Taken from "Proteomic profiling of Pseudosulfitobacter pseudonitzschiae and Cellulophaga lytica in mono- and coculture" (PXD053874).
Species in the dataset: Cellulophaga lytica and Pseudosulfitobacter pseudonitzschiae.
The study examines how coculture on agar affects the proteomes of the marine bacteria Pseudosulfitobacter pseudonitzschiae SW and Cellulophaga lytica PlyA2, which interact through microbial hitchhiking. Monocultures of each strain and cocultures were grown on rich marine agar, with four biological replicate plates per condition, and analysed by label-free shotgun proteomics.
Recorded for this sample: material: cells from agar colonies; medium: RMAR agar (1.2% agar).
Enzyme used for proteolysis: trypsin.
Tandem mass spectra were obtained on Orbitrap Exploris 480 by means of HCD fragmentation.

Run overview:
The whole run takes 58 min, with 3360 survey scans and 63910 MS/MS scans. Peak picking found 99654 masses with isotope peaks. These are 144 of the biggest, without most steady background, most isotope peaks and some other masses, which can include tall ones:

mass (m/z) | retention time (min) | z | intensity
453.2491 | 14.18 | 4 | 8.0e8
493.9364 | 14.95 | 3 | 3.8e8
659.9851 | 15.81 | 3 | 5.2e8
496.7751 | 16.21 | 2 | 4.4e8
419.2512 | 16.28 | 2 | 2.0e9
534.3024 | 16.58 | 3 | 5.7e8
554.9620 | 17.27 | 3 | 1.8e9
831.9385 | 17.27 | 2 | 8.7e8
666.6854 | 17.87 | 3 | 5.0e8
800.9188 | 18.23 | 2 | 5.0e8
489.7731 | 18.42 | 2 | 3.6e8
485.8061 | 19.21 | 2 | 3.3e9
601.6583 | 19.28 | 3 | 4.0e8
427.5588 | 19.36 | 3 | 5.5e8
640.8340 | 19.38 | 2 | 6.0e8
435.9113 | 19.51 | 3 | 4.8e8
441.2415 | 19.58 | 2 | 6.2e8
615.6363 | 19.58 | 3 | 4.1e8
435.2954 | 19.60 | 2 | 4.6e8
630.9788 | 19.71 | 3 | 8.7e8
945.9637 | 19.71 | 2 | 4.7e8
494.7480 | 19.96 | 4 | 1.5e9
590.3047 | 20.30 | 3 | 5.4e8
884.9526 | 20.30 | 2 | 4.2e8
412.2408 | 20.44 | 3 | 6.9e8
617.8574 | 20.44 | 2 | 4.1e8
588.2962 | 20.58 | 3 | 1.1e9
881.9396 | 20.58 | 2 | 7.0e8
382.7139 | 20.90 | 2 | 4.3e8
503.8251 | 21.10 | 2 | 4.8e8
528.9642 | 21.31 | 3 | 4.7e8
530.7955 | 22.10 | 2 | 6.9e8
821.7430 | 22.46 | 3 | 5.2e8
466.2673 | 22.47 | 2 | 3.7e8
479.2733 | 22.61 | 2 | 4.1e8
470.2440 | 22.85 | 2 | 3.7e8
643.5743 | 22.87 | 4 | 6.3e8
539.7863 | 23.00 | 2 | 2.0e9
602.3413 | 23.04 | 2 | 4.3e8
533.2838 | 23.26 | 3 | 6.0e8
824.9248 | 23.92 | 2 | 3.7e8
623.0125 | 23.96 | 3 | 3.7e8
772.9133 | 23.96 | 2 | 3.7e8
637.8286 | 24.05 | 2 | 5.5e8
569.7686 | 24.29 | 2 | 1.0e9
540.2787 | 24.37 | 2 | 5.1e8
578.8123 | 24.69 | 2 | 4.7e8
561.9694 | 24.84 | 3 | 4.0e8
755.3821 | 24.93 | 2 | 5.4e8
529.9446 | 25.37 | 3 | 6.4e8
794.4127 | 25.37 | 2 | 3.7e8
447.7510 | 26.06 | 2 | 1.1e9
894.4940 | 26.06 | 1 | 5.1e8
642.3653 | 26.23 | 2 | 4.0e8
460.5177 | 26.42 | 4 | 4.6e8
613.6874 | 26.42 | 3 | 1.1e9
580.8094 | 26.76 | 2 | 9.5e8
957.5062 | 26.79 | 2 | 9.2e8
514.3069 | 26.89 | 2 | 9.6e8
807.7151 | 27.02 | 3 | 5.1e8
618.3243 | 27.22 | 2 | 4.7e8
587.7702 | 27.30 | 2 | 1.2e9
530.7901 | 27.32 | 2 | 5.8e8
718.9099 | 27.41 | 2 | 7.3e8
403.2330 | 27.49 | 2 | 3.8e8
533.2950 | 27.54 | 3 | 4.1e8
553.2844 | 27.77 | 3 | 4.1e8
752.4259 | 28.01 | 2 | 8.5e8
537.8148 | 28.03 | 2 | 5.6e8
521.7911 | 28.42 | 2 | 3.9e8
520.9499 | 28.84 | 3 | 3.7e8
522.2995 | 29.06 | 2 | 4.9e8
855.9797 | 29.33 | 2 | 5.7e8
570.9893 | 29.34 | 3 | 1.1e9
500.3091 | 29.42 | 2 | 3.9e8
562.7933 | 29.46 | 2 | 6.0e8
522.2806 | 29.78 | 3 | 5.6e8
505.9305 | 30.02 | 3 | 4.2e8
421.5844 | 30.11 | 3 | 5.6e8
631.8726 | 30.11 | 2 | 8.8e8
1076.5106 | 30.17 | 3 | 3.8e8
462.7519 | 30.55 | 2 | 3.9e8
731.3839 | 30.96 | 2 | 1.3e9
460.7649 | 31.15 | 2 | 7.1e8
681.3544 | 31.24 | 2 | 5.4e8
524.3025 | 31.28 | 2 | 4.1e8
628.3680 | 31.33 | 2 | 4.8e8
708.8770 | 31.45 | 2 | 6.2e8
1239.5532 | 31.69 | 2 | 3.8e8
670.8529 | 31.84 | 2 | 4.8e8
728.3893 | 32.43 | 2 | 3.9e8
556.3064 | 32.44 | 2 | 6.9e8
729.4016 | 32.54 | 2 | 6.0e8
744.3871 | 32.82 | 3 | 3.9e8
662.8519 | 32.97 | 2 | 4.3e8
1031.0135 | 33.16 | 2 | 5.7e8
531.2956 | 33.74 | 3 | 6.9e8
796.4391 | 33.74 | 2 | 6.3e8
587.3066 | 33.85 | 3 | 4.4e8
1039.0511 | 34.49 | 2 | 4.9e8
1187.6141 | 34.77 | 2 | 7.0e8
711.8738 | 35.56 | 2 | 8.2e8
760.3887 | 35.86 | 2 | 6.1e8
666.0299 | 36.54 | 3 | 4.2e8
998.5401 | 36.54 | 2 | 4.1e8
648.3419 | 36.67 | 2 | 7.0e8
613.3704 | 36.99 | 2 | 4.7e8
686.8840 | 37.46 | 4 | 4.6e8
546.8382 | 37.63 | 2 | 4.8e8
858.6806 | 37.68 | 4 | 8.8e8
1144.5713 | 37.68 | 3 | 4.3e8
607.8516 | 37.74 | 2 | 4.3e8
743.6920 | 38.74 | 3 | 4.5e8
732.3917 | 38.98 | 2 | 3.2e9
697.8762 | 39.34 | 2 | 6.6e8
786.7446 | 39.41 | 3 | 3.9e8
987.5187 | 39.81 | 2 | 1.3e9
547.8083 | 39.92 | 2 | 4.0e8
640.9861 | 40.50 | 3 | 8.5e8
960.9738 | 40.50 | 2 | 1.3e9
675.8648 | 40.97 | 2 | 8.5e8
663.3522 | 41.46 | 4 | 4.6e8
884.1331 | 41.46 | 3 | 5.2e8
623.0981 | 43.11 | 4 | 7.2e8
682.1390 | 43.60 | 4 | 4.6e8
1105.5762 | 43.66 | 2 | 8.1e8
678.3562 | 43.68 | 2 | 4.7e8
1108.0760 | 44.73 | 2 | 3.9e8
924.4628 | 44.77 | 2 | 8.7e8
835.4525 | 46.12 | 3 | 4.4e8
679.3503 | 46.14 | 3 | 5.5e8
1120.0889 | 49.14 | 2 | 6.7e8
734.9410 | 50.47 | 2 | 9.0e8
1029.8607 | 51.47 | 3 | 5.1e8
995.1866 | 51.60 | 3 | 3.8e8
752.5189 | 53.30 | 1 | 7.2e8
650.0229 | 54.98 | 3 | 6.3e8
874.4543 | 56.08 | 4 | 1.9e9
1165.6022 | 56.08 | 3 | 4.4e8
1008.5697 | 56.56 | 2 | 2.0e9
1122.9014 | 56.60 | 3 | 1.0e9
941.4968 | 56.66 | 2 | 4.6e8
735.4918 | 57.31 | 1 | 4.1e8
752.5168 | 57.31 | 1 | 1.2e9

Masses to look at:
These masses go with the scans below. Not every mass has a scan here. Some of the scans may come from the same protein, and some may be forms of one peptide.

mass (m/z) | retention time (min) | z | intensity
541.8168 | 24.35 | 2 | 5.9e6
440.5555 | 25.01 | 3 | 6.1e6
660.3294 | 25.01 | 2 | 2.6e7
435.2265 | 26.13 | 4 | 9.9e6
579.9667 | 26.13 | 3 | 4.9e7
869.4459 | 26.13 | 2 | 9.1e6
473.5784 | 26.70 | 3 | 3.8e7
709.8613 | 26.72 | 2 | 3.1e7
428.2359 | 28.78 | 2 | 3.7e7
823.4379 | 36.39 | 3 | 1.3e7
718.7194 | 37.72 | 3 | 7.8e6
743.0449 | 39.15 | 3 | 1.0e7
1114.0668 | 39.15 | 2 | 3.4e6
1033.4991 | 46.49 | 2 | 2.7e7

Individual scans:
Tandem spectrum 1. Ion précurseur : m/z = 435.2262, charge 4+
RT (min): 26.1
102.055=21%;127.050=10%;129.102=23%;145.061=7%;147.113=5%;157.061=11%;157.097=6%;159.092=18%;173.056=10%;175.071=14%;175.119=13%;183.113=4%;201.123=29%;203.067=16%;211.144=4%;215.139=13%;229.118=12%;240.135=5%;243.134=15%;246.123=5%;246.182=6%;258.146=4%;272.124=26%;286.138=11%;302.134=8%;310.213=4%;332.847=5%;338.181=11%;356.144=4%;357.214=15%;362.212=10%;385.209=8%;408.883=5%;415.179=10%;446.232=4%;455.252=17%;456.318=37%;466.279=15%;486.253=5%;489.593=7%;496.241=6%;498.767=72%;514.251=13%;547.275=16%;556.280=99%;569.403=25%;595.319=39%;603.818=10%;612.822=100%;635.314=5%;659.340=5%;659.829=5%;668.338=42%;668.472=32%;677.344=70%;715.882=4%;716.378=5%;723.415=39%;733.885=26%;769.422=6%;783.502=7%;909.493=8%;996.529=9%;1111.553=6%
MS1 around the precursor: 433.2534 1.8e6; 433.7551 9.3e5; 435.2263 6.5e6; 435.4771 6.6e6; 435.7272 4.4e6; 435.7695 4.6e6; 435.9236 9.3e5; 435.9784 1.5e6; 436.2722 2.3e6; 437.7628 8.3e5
Candidate: VGDLELDSWKEKYR - 99%
From: Adenylosuccinate synthetase (purA, F0RH76)
Labelled peaks: 102.055 imm(E); 129.102 a2; 145.061 internal-GD-CO; 157.097 b2; 159.092 imm(W); 173.056 internal-GD; 175.119 y1; 201.123 internal-DL-CO; 215.139 internal-LE-CO; 229.118 internal-DL; 240.135 internal-KE-H2O; 243.134 internal-LE; 258.146 internal-KE; 272.124 b3; 286.138 internal-GDL; 332.847 y7³⁺; 338.181 y2; 357.214 a4; 362.212 y5²⁺; 385.209 b4; 408.883 y9³⁺; 415.179 internal-GDLE; 455.252 y6²⁺; 466.279 y3; 486.253 a5; 489.593 y11³⁺; 496.241 b5-H2O; 498.767 y7²⁺; 514.251 b5; 547.275 y8-H2O²⁺; 556.280 y8²⁺; 595.319 y4; 603.818 y9-H2O²⁺; 612.822 y9²⁺; 668.338 y10-H2O²⁺; 677.344 y10²⁺; 723.415 y5; 733.885 y11²⁺; 909.493 y6; 996.529 y7; 1111.553 y8
Probable second peptide in the scan: SDVLPIVK/2 at m/z 435.77, with 147.113 y1; 203.067 b2; 246.182 y2; 302.134 b3; 456.318 y4; 569.403 y5; 668.472 y6; 783.502 y7

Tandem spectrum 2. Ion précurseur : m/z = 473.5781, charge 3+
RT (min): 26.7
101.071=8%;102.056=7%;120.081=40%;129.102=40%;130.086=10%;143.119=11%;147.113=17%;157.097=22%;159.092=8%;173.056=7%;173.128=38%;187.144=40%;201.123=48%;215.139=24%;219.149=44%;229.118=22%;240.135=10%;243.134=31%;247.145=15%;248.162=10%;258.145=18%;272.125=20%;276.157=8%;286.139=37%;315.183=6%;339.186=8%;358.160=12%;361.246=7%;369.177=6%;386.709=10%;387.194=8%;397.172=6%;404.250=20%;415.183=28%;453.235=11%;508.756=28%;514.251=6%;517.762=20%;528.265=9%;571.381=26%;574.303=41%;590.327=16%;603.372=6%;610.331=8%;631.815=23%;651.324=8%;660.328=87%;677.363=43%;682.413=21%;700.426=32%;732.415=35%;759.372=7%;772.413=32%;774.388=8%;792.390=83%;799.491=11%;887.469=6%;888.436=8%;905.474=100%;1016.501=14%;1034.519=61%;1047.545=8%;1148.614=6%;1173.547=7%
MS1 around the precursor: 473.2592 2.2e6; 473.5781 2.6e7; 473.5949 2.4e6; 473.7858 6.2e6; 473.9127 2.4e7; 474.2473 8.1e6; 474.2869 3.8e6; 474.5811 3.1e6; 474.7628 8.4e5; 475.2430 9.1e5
Against scan 1, this peptide measures about 319.16 Da lighter. Recurring here: that scan's b2, b3 and b5. Shifted by that mass: that scan's y3 to 147.113 (y1 here), y4 to 276.157 (y2 here), y5 to 404.250 (y3 here), y6 to 590.327 (y4 here), y7 to 677.363 (y5 here).
Candidate: VGDLELDSWKEK - 99%
From: Adenylosuccinate synthetase (purA, F0RH76)
Labelled peaks: 102.056 imm(E); 129.102 a2; 130.086 y1-NH3; 147.113 y1; 157.097 b2; 159.092 imm(W); 173.056 internal-GD; 201.123 internal-DL-CO; 215.139 internal-LE-CO; 229.118 internal-DL; 243.134 internal-LE; 258.145 y2-H2O; 272.125 b3; 276.157 y2; 286.139 internal-GDL; 315.183 internal-WK; 339.186 y5²⁺; 358.160 internal-DLE; 404.250 y3; 415.183 internal-GDLE; 453.235 y7²⁺; 508.756 y8-H2O²⁺; 514.251 b5; 517.762 y8²⁺; 574.303 y9²⁺; 590.327 y4; 631.815 y10²⁺; 651.324 y11-H2O²⁺; 660.328 y11²⁺; 677.363 y5; 792.390 y6; 887.469 y7-H2O; 905.474 y7; 1016.501 y8-H2O; 1034.519 y8

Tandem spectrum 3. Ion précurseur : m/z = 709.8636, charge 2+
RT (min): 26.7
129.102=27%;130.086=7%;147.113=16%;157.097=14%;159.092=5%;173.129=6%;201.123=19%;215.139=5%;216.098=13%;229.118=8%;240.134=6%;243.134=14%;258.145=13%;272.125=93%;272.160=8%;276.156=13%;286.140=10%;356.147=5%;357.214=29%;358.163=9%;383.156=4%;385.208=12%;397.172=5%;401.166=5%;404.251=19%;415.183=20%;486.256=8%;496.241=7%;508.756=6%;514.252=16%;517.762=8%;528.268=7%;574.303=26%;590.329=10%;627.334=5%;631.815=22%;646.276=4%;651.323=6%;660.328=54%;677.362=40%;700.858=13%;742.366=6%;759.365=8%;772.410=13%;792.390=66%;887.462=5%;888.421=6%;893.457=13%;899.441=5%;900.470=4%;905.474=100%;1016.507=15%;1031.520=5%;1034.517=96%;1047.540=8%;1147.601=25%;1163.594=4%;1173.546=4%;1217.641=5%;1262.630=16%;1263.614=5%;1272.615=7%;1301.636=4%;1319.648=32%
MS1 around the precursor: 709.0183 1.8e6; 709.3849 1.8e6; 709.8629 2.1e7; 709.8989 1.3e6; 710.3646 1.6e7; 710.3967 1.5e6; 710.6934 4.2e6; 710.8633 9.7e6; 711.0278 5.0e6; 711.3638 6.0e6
Same neutral mass as scan 2, in a different charge state and at about the same time. Shared peaks include scan 2's y5, y6, y7, y8, y8²⁺, y9²⁺, y10²⁺ and y11²⁺.
Candidate: VGDLELDSWKEK - 99%
From: Adenylosuccinate synthetase (purA, F0RH76)
Labelled peaks: 129.102 a2; 130.086 y1-NH3; 147.113 y1; 157.097 b2; 159.092 imm(W); 201.123 internal-DL-CO; 215.139 internal-LE-CO; 229.118 internal-DL; 243.134 internal-LE; 258.145 y2-H2O; 272.125 b3; 276.156 y2; 286.140 internal-GDL; 357.214 a4; 358.163 internal-DLE; 385.208 b4; 404.251 y3; 415.183 internal-GDLE; 486.256 a5; 496.241 b5-H2O; 508.756 y8-H2O²⁺; 514.252 b5; 517.762 y8²⁺; 574.303 y9²⁺; 590.329 y4; 627.334 b6; 631.815 y10²⁺; 651.323 y11-H2O²⁺; 660.328 y11²⁺; 677.362 y5; 700.858 p-H2O²⁺; 742.366 b7; 792.390 y6; 887.462 y7-H2O; 905.474 y7; 1016.507 y8-H2O; 1034.517 y8; 1147.601 y9; 1262.630 y10; 1272.615 b11; 1301.636 y11-H2O; 1319.648 y11

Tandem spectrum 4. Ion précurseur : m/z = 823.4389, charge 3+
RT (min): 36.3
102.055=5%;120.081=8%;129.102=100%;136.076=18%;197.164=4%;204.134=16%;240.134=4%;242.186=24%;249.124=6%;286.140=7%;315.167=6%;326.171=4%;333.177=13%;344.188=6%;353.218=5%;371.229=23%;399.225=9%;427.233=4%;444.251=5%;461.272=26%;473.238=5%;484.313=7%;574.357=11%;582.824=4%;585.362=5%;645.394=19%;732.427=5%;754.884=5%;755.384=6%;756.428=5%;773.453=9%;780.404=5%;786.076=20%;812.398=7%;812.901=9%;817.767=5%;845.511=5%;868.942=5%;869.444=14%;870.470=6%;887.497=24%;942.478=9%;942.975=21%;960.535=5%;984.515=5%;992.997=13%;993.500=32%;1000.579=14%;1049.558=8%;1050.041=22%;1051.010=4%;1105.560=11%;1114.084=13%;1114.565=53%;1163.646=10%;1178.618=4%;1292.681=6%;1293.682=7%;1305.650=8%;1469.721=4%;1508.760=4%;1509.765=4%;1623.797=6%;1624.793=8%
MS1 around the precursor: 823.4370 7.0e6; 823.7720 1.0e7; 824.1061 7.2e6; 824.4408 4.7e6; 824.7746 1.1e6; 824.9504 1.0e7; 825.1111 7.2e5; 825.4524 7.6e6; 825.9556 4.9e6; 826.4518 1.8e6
Candidate: LKELTFIDSEEYLNQAIKEGK - 99%
From: Adenylosuccinate synthetase (purA, F0RH76)
Labelled peaks: 102.055 imm(E); 120.081 imm(F); 129.102 y1-H2O; 136.076 imm(Y); 204.134 y2; 242.186 b2; 249.124 internal-TF; 315.167 y3-H2O; 333.177 y3; 353.218 b3-H2O; 371.229 b3; 427.233 internal-LNQA; 444.251 y8²⁺; 461.272 y4; 484.313 b4; 574.357 y5; 585.362 b5; 645.394 y6; 732.427 b6; 754.884 y13²⁺; 755.384 y13²⁺ isotope; 756.428 y7-NH3; 773.453 y7; 812.398 y14²⁺; 812.901 y14²⁺ isotope; 817.767 p-NH3³⁺; 845.511 b7; 868.942 y15²⁺; 870.470 y8-NH3; 887.497 y8; 942.478 y16²⁺; 960.535 b8; 992.997 y17²⁺; 1000.579 y9; 1163.646 y10; 1292.681 y11; 1293.682 y11 isotope; 1305.650 b11; 1508.760 y13; 1509.765 y13 isotope; 1623.797 y14; 1624.793 y14 isotope

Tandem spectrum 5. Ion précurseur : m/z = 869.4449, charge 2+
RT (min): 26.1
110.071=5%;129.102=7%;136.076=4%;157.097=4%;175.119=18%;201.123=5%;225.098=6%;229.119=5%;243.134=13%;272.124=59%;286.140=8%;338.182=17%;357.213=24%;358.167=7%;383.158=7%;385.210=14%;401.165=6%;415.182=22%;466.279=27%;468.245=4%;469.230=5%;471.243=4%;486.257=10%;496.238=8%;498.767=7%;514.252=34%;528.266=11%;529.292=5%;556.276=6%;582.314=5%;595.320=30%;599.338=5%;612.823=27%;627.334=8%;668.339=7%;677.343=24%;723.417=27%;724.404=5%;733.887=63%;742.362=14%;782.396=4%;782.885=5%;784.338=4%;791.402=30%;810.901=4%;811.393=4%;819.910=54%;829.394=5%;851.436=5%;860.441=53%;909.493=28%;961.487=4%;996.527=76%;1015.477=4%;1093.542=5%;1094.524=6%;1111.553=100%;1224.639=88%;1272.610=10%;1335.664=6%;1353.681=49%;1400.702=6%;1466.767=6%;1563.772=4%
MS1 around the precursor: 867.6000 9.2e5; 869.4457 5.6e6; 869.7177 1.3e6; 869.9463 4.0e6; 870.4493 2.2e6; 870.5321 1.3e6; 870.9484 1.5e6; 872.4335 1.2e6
The same neutral mass as scan 1, at another charge and at about the same time. The peaks in common include that scan's y6, y7, y7²⁺, y8, y8²⁺, y9²⁺, y10²⁺ and y11²⁺.
Candidate: VGDLELDSWKEKYR - 99%
From: Adenylosuccinate synthetase (purA, F0RH76)
Labelled peaks: 129.102 a2; 136.076 imm(Y); 157.097 b2; 175.119 y1; 201.123 internal-DL-CO; 229.119 internal-DL; 243.134 internal-LE; 272.124 b3; 286.140 internal-GDL; 338.182 y2; 357.213 a4; 385.210 b4; 415.182 internal-GDLE; 466.279 y3; 471.243 internal-DLEL; 486.257 a5; 496.238 b5-H2O; 498.767 y7²⁺; 514.252 b5; 556.276 y8²⁺; 595.320 y4; 599.338 a6; 612.823 y9²⁺; 627.334 b6; 668.339 y10-H2O²⁺; 677.343 y10²⁺; 723.417 y5; 733.887 y11²⁺; 742.362 b7; 782.396 b13²⁺; 782.885 y12-NH3²⁺; 791.402 y12²⁺; 810.901 y13-H2O²⁺; 819.910 y13²⁺; 829.394 b8; 860.441 p-H2O²⁺; 909.493 y6; 996.527 y7; 1015.477 b9; 1093.542 y8-H2O; 1094.524 y8-NH3; 1111.553 y8; 1224.639 y9; 1272.610 b11; 1335.664 y10-H2O; 1353.681 y10; 1400.702 b12; 1466.767 y11; 1563.772 b13

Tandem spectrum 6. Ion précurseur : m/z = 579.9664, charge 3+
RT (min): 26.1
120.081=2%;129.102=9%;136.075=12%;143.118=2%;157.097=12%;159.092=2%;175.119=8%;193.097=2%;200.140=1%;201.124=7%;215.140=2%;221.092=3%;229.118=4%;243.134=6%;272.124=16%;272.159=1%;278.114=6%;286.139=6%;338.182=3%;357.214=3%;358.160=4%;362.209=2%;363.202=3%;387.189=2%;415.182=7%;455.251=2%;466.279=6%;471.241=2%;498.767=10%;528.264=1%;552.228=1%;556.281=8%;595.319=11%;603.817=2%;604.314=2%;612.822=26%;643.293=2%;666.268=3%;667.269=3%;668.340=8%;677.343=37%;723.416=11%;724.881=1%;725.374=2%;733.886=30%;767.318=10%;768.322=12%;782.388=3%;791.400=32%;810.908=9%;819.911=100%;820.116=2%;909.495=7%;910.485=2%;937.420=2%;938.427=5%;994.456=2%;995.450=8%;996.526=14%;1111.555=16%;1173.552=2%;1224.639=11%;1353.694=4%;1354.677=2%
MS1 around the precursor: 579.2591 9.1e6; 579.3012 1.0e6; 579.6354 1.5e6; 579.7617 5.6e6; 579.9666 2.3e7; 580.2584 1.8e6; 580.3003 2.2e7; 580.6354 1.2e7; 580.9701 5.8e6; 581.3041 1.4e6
The same neutral mass as scan 1, in a different charge state and at about the same time. The peaks in common include that scan's y6²⁺, y7, y7²⁺, y8, y8²⁺, y9²⁺, y10²⁺ and y11²⁺.
Candidate: VGDLELDSWKEKYR - 99%
From: Adenylosuccinate synthetase (purA, F0RH76)
Labelled peaks: 129.102 a2; 136.075 imm(Y); 157.097 b2; 159.092 imm(W); 175.119 y1; 201.124 internal-DL-CO; 215.140 internal-LE-CO; 229.118 internal-DL; 243.134 internal-LE; 272.124 b3; 286.139 internal-GDL; 338.182 y2; 358.160 internal-DLE; 362.209 y5²⁺; 415.182 internal-GDLE; 455.251 y6²⁺; 466.279 y3; 471.241 internal-DLEL; 498.767 y7²⁺; 556.281 y8²⁺; 595.319 y4; 603.817 y9-H2O²⁺; 604.314 y9-NH3²⁺; 612.822 y9²⁺; 668.340 y10-H2O²⁺; 677.343 y10²⁺; 723.416 y5; 724.881 y11-H2O²⁺; 725.374 y11-NH3²⁺; 733.886 y11²⁺; 782.388 b13²⁺; 791.400 y12²⁺; 810.908 y13-H2O²⁺; 819.911 y13²⁺; 909.495 y6; 996.526 y7; 1111.555 y8; 1224.639 y9
Probable second peptide in the scan: YGGITNMMDR/2 at m/z 579.26, with 221.092 b2; 278.114 b3; 552.228 y4; 666.268 y5; 767.318 y6; 937.420 y8

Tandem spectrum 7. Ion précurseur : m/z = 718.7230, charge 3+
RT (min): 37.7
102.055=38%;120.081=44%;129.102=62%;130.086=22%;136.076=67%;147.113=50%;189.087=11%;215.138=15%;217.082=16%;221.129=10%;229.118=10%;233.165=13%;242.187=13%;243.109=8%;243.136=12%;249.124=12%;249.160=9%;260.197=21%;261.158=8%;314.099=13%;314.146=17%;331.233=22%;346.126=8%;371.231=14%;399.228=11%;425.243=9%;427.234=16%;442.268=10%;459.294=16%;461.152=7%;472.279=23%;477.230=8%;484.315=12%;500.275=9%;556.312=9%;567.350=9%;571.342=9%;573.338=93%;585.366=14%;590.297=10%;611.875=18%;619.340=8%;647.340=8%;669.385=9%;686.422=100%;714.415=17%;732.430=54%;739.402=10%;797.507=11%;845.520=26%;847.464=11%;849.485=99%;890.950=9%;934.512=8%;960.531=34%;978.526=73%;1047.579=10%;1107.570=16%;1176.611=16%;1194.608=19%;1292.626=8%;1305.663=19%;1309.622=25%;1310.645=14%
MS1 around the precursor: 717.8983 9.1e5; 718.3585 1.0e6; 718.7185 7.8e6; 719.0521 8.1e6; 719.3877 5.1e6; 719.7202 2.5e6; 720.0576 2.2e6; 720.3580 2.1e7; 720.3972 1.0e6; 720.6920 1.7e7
Against scan 4, the neutral mass is about 314.15 Da lighter. The peaks in common include that scan's b2, b3, b4, b5, b6, b7, b8 and b11. Shifted by that mass: that scan's y7 to 459.294 (y4 here), y8 to 573.338 (y5 here), y9 to 686.422 (y6 here), y10 to 849.485 (y7 here), y11 to 978.526 (y8 here).
Candidate: LKELTFIDSEEYLNQAIK - 90%
From: Adenylosuccinate synthetase (purA, F0RH76)
Labelled peaks: 102.055 imm(E); 120.081 imm(F); 129.102 y1-H2O; 130.086 y1-NH3; 136.076 imm(Y); 147.113 y1; 189.087 internal-SE-CO; 215.138 internal-LT; 217.082 internal-SE; 221.129 internal-TF-CO; 229.118 internal-ID; 233.165 internal-FI-CO; 242.187 b2; 243.109 internal-NQ; 243.136 internal-EL; 249.124 internal-TF; 260.197 y2; 261.158 internal-FI; 314.146 internal-NQA; 331.233 y3; 346.126 internal-SEE; 371.231 b3; 425.243 y7²⁺; 427.234 internal-LNQA; 442.268 y4-NH3; 459.294 y4; 461.152 internal-DSEE; 472.279 internal-KELT; 484.315 b4; 556.312 y5-NH3; 567.350 b5-H2O; 573.338 y5; 585.366 b5; 686.422 y6; 714.415 b6-H2O; 732.430 b6; 845.520 b7; 849.485 y7; 960.531 b8; 978.526 y8; 1047.579 b9; 1107.570 y9; 1176.611 b10; 1194.608 y10; 1305.663 b11; 1309.622 y11

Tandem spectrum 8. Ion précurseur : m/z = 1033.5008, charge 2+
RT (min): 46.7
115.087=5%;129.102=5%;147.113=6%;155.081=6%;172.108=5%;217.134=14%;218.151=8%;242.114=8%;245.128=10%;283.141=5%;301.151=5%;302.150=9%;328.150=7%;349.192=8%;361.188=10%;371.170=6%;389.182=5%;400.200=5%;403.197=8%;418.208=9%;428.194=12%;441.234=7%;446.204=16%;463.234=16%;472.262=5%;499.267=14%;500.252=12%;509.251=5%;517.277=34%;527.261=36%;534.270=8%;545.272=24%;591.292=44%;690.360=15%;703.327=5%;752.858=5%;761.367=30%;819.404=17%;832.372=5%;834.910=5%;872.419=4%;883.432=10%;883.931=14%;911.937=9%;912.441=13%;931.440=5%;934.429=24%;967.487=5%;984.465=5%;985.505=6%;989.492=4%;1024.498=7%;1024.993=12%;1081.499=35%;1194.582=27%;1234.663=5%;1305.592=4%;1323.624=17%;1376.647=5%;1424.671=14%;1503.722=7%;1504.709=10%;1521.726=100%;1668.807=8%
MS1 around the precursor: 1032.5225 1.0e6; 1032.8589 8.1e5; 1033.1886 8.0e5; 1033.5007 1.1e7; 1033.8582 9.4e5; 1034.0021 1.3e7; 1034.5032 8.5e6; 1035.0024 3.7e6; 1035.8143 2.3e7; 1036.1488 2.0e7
Candidate: VGSGPFPTELFDEVGANMAK - 99%
From: Adenylosuccinate synthetase (purA, F0RH76)
Labelled peaks: 129.102 a2; 147.113 y1; 155.081 internal-GP; 217.134 internal-PF-CO; 218.151 y2; 242.114 internal-SGP; 245.128 internal-PF; 283.141 b4-H2O; 301.151 b4; 302.150 internal-GPF; 328.150 internal-PTE; 349.192 y3; 389.182 internal-SGPF; 441.234 internal-PTEL; 446.204 y4-NH3; 463.234 y4; 517.277 a6; 527.261 b6-H2O; 534.270 y5; 545.272 b6; 591.292 y6; 690.360 y7; 703.327 internal-PTELFD; 752.858 y14-NH3²⁺; 761.367 y14²⁺; 819.404 y8; 834.910 y15²⁺; 872.419 b9; 883.432 y16²⁺; 883.931 y16²⁺ isotope; 911.937 y17²⁺; 912.441 y17²⁺ isotope; 934.429 y9; 967.487 b10-H2O; 985.505 b10; 1024.498 p-H2O²⁺; 1024.993 p-NH3²⁺; 1081.499 y10; 1194.582 y11; 1323.624 y12; 1376.647 b13; 1424.671 y13; 1503.722 y14-H2O; 1504.709 y14-NH3; 1521.726 y14; 1668.807 y15

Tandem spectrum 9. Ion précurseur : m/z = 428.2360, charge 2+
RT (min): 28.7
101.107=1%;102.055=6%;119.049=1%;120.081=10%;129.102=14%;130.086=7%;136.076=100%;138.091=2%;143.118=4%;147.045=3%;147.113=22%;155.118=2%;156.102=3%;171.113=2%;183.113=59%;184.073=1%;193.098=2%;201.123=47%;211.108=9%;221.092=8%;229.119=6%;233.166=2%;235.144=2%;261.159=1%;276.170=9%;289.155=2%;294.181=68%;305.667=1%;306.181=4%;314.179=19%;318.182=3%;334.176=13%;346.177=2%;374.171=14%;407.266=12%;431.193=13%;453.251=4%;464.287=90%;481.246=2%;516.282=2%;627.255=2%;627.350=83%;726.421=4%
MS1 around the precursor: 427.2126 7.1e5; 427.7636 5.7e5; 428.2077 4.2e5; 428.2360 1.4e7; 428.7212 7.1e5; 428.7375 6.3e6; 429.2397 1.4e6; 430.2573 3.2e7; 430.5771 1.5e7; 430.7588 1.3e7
Candidate: EVYGIFK - 99%
From: Adenylosuccinate synthetase (purA, F0RH76)
Labelled peaks: 101.107 imm(K); 102.055 a1; 120.081 imm(F); 129.102 y1-H2O; 130.086 y1-NH3; 136.076 imm(Y); 143.118 internal-GI-CO; 147.113 y1; 171.113 internal-GI; 193.098 internal-YG-CO; 201.123 a2; 211.108 b2-H2O; 221.092 internal-YG; 229.119 b2; 233.166 internal-IF-CO; 261.159 internal-IF; 276.170 y2-H2O; 294.181 y2; 305.667 y5-NH3²⁺; 314.179 y5²⁺; 318.182 internal-GIF; 334.176 internal-YGI; 374.171 b3-H2O; 407.266 y3; 431.193 b4-H2O; 464.287 y4; 481.246 internal-YGIF; 627.350 y5; 726.421 y6

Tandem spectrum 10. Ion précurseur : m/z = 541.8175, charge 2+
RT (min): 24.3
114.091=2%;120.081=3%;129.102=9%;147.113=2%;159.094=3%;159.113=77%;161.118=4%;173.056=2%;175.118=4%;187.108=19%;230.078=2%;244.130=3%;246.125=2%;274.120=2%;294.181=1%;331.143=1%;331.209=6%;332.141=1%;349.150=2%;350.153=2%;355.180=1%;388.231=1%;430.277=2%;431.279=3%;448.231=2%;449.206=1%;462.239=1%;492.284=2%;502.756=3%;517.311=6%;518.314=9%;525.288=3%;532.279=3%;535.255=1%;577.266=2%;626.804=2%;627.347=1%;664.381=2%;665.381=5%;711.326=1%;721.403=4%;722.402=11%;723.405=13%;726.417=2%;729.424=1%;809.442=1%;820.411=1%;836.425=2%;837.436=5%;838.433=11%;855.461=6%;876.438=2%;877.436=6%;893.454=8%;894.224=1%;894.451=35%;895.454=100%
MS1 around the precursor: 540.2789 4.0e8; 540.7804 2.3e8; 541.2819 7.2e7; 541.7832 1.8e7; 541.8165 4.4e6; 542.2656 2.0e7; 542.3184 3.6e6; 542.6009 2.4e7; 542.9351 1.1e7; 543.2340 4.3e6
Against scan 9, the neutral mass is about 227.16 Da heavier. Shared peaks include that scan's y1, y2, y5 and y6.
Candidate: VKEVYGIFK - 90%
From: Adenylosuccinate synthetase (purA, F0RH76)
Labelled peaks: 120.081 imm(F); 129.102 y1-H2O; 147.113 y1; 294.181 y2; 492.284 y8²⁺; 627.347 y5; 726.417 y6; 837.436 y7-H2O; 838.433 y7-NH3; 855.461 y7

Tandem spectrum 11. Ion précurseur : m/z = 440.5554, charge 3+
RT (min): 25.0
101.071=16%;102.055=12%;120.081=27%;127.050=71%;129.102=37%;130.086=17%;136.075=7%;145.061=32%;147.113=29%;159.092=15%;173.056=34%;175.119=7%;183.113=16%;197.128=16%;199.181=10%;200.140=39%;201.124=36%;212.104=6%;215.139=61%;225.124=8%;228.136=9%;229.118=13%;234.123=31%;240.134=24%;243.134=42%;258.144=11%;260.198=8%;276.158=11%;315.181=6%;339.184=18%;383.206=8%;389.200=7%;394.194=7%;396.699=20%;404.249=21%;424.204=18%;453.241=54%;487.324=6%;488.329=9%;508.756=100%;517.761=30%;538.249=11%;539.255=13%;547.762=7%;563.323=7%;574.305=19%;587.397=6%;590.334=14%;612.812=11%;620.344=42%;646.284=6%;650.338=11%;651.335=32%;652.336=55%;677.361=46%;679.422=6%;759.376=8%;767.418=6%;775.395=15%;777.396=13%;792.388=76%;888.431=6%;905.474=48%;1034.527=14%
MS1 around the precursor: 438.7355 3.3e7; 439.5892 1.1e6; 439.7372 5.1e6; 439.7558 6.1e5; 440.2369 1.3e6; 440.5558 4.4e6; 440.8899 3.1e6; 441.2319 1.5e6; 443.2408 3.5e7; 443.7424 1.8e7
Relative to scan 2, this peptide measures about 99.07 Da lighter. The peaks in common include scan 2's y5, y5²⁺, y6, y7, y7²⁺, y8, y8²⁺ and y9²⁺. Moved by the same mass: that scan's b3 to 173.056 (b2 here).
Candidate: GDLELDSWKEK - 99%
From: Adenylosuccinate synthetase (purA, F0RH76)
Labelled peaks: 102.055 imm(E); 129.102 y1-H2O; 130.086 y1-NH3; 145.061 a2; 147.113 y1; 159.092 imm(W); 173.056 b2; 201.124 internal-DL-CO; 215.139 internal-LE-CO; 225.124 internal-LE-H2O; 229.118 internal-DL; 243.134 internal-LE; 258.144 a3; 276.158 y2; 315.181 internal-WK; 339.184 y5²⁺; 383.206 y9³⁺; 396.699 y6²⁺; 404.249 y3; 453.241 y7²⁺; 508.756 y8-H2O²⁺; 517.761 y8²⁺; 574.305 y9²⁺; 590.334 y4; 677.361 y5; 792.388 y6; 905.474 y7; 1034.527 y8

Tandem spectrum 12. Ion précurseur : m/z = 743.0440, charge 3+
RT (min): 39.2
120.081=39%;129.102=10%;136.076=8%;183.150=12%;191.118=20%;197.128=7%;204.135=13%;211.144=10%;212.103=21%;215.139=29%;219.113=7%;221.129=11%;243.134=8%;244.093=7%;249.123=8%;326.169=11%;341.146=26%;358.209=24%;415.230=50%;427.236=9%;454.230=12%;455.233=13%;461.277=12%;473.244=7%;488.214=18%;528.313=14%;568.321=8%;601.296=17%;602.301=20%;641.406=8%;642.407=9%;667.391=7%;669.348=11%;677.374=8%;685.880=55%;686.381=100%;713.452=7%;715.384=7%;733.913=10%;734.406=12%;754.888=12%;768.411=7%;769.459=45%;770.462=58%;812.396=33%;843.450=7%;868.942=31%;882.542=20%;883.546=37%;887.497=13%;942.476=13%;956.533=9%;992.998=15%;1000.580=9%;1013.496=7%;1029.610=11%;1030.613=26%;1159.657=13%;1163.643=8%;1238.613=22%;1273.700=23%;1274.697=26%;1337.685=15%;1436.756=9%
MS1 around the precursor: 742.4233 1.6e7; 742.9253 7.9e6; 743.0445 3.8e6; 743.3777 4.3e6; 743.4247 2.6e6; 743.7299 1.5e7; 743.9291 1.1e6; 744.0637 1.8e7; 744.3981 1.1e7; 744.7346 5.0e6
Against scan 4, this peptide measures about 241.18 Da lighter. Recurring here: that scan's y8, y9, y10, y13²⁺, y14²⁺, y15²⁺, y16²⁺ and y17²⁺. Moved by the same mass: scan 4's b4 to 243.134 (b2 here).
Candidate: ELTFIDSEEYLNQAIKEGK - 99%
From: Adenylosuccinate synthetase (purA, F0RH76)
Labelled peaks: 120.081 imm(F); 129.102 y1-H2O; 136.076 imm(Y); 204.135 y2; 215.139 a2; 243.134 b2; 326.169 b3-H2O; 461.277 y4; 473.244 b4-H2O; 754.888 y13²⁺; 812.396 y14²⁺; 868.942 y15²⁺; 887.497 y8; 942.476 y16²⁺; 992.998 y17²⁺; 1000.580 y9; 1163.643 y10
Probable second peptide in the scan: IPNEFIGALIGPGGK/2 at m/z 741.92, with 211.144 b2; 358.209 y4; 415.230 y5; 454.230 b4; 528.313 y6; 601.296 b5; 769.459 y9; 882.542 y10; 1029.610 y11

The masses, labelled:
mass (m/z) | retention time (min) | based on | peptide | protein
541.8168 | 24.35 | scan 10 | VKEVYGIFK | purA
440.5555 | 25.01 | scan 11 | GDLELDSWKEK | purA
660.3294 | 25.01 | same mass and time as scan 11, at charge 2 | GDLELDSWKEK | purA
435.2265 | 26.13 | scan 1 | VGDLELDSWKEKYR | purA
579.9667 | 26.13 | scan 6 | VGDLELDSWKEKYR | purA
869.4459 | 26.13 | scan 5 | VGDLELDSWKEKYR | purA
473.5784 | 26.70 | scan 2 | VGDLELDSWKEK | purA
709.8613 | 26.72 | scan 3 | VGDLELDSWKEK | purA
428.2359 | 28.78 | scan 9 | EVYGIFK | purA
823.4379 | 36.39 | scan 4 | LKELTFIDSEEYLNQAIKEGK | purA
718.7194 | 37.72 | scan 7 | LKELTFIDSEEYLNQAIK | purA
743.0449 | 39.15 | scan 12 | ELTFIDSEEYLNQAIKEGK | purA
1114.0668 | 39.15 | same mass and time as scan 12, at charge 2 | ELTFIDSEEYLNQAIKEGK | purA
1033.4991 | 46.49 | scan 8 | VGSGPFPTELFDEVGANMAK | purA

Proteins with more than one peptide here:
- Scans 1, 2, 3, 4, 5, 6, 7, 8, 9, 10, 11 and 12: 9 peptides of Adenylosuccinate synthetase (purA, F0RH76). These scans cover residues 148-161, 196-216, 259-267 and 273-292 of its 423 residues.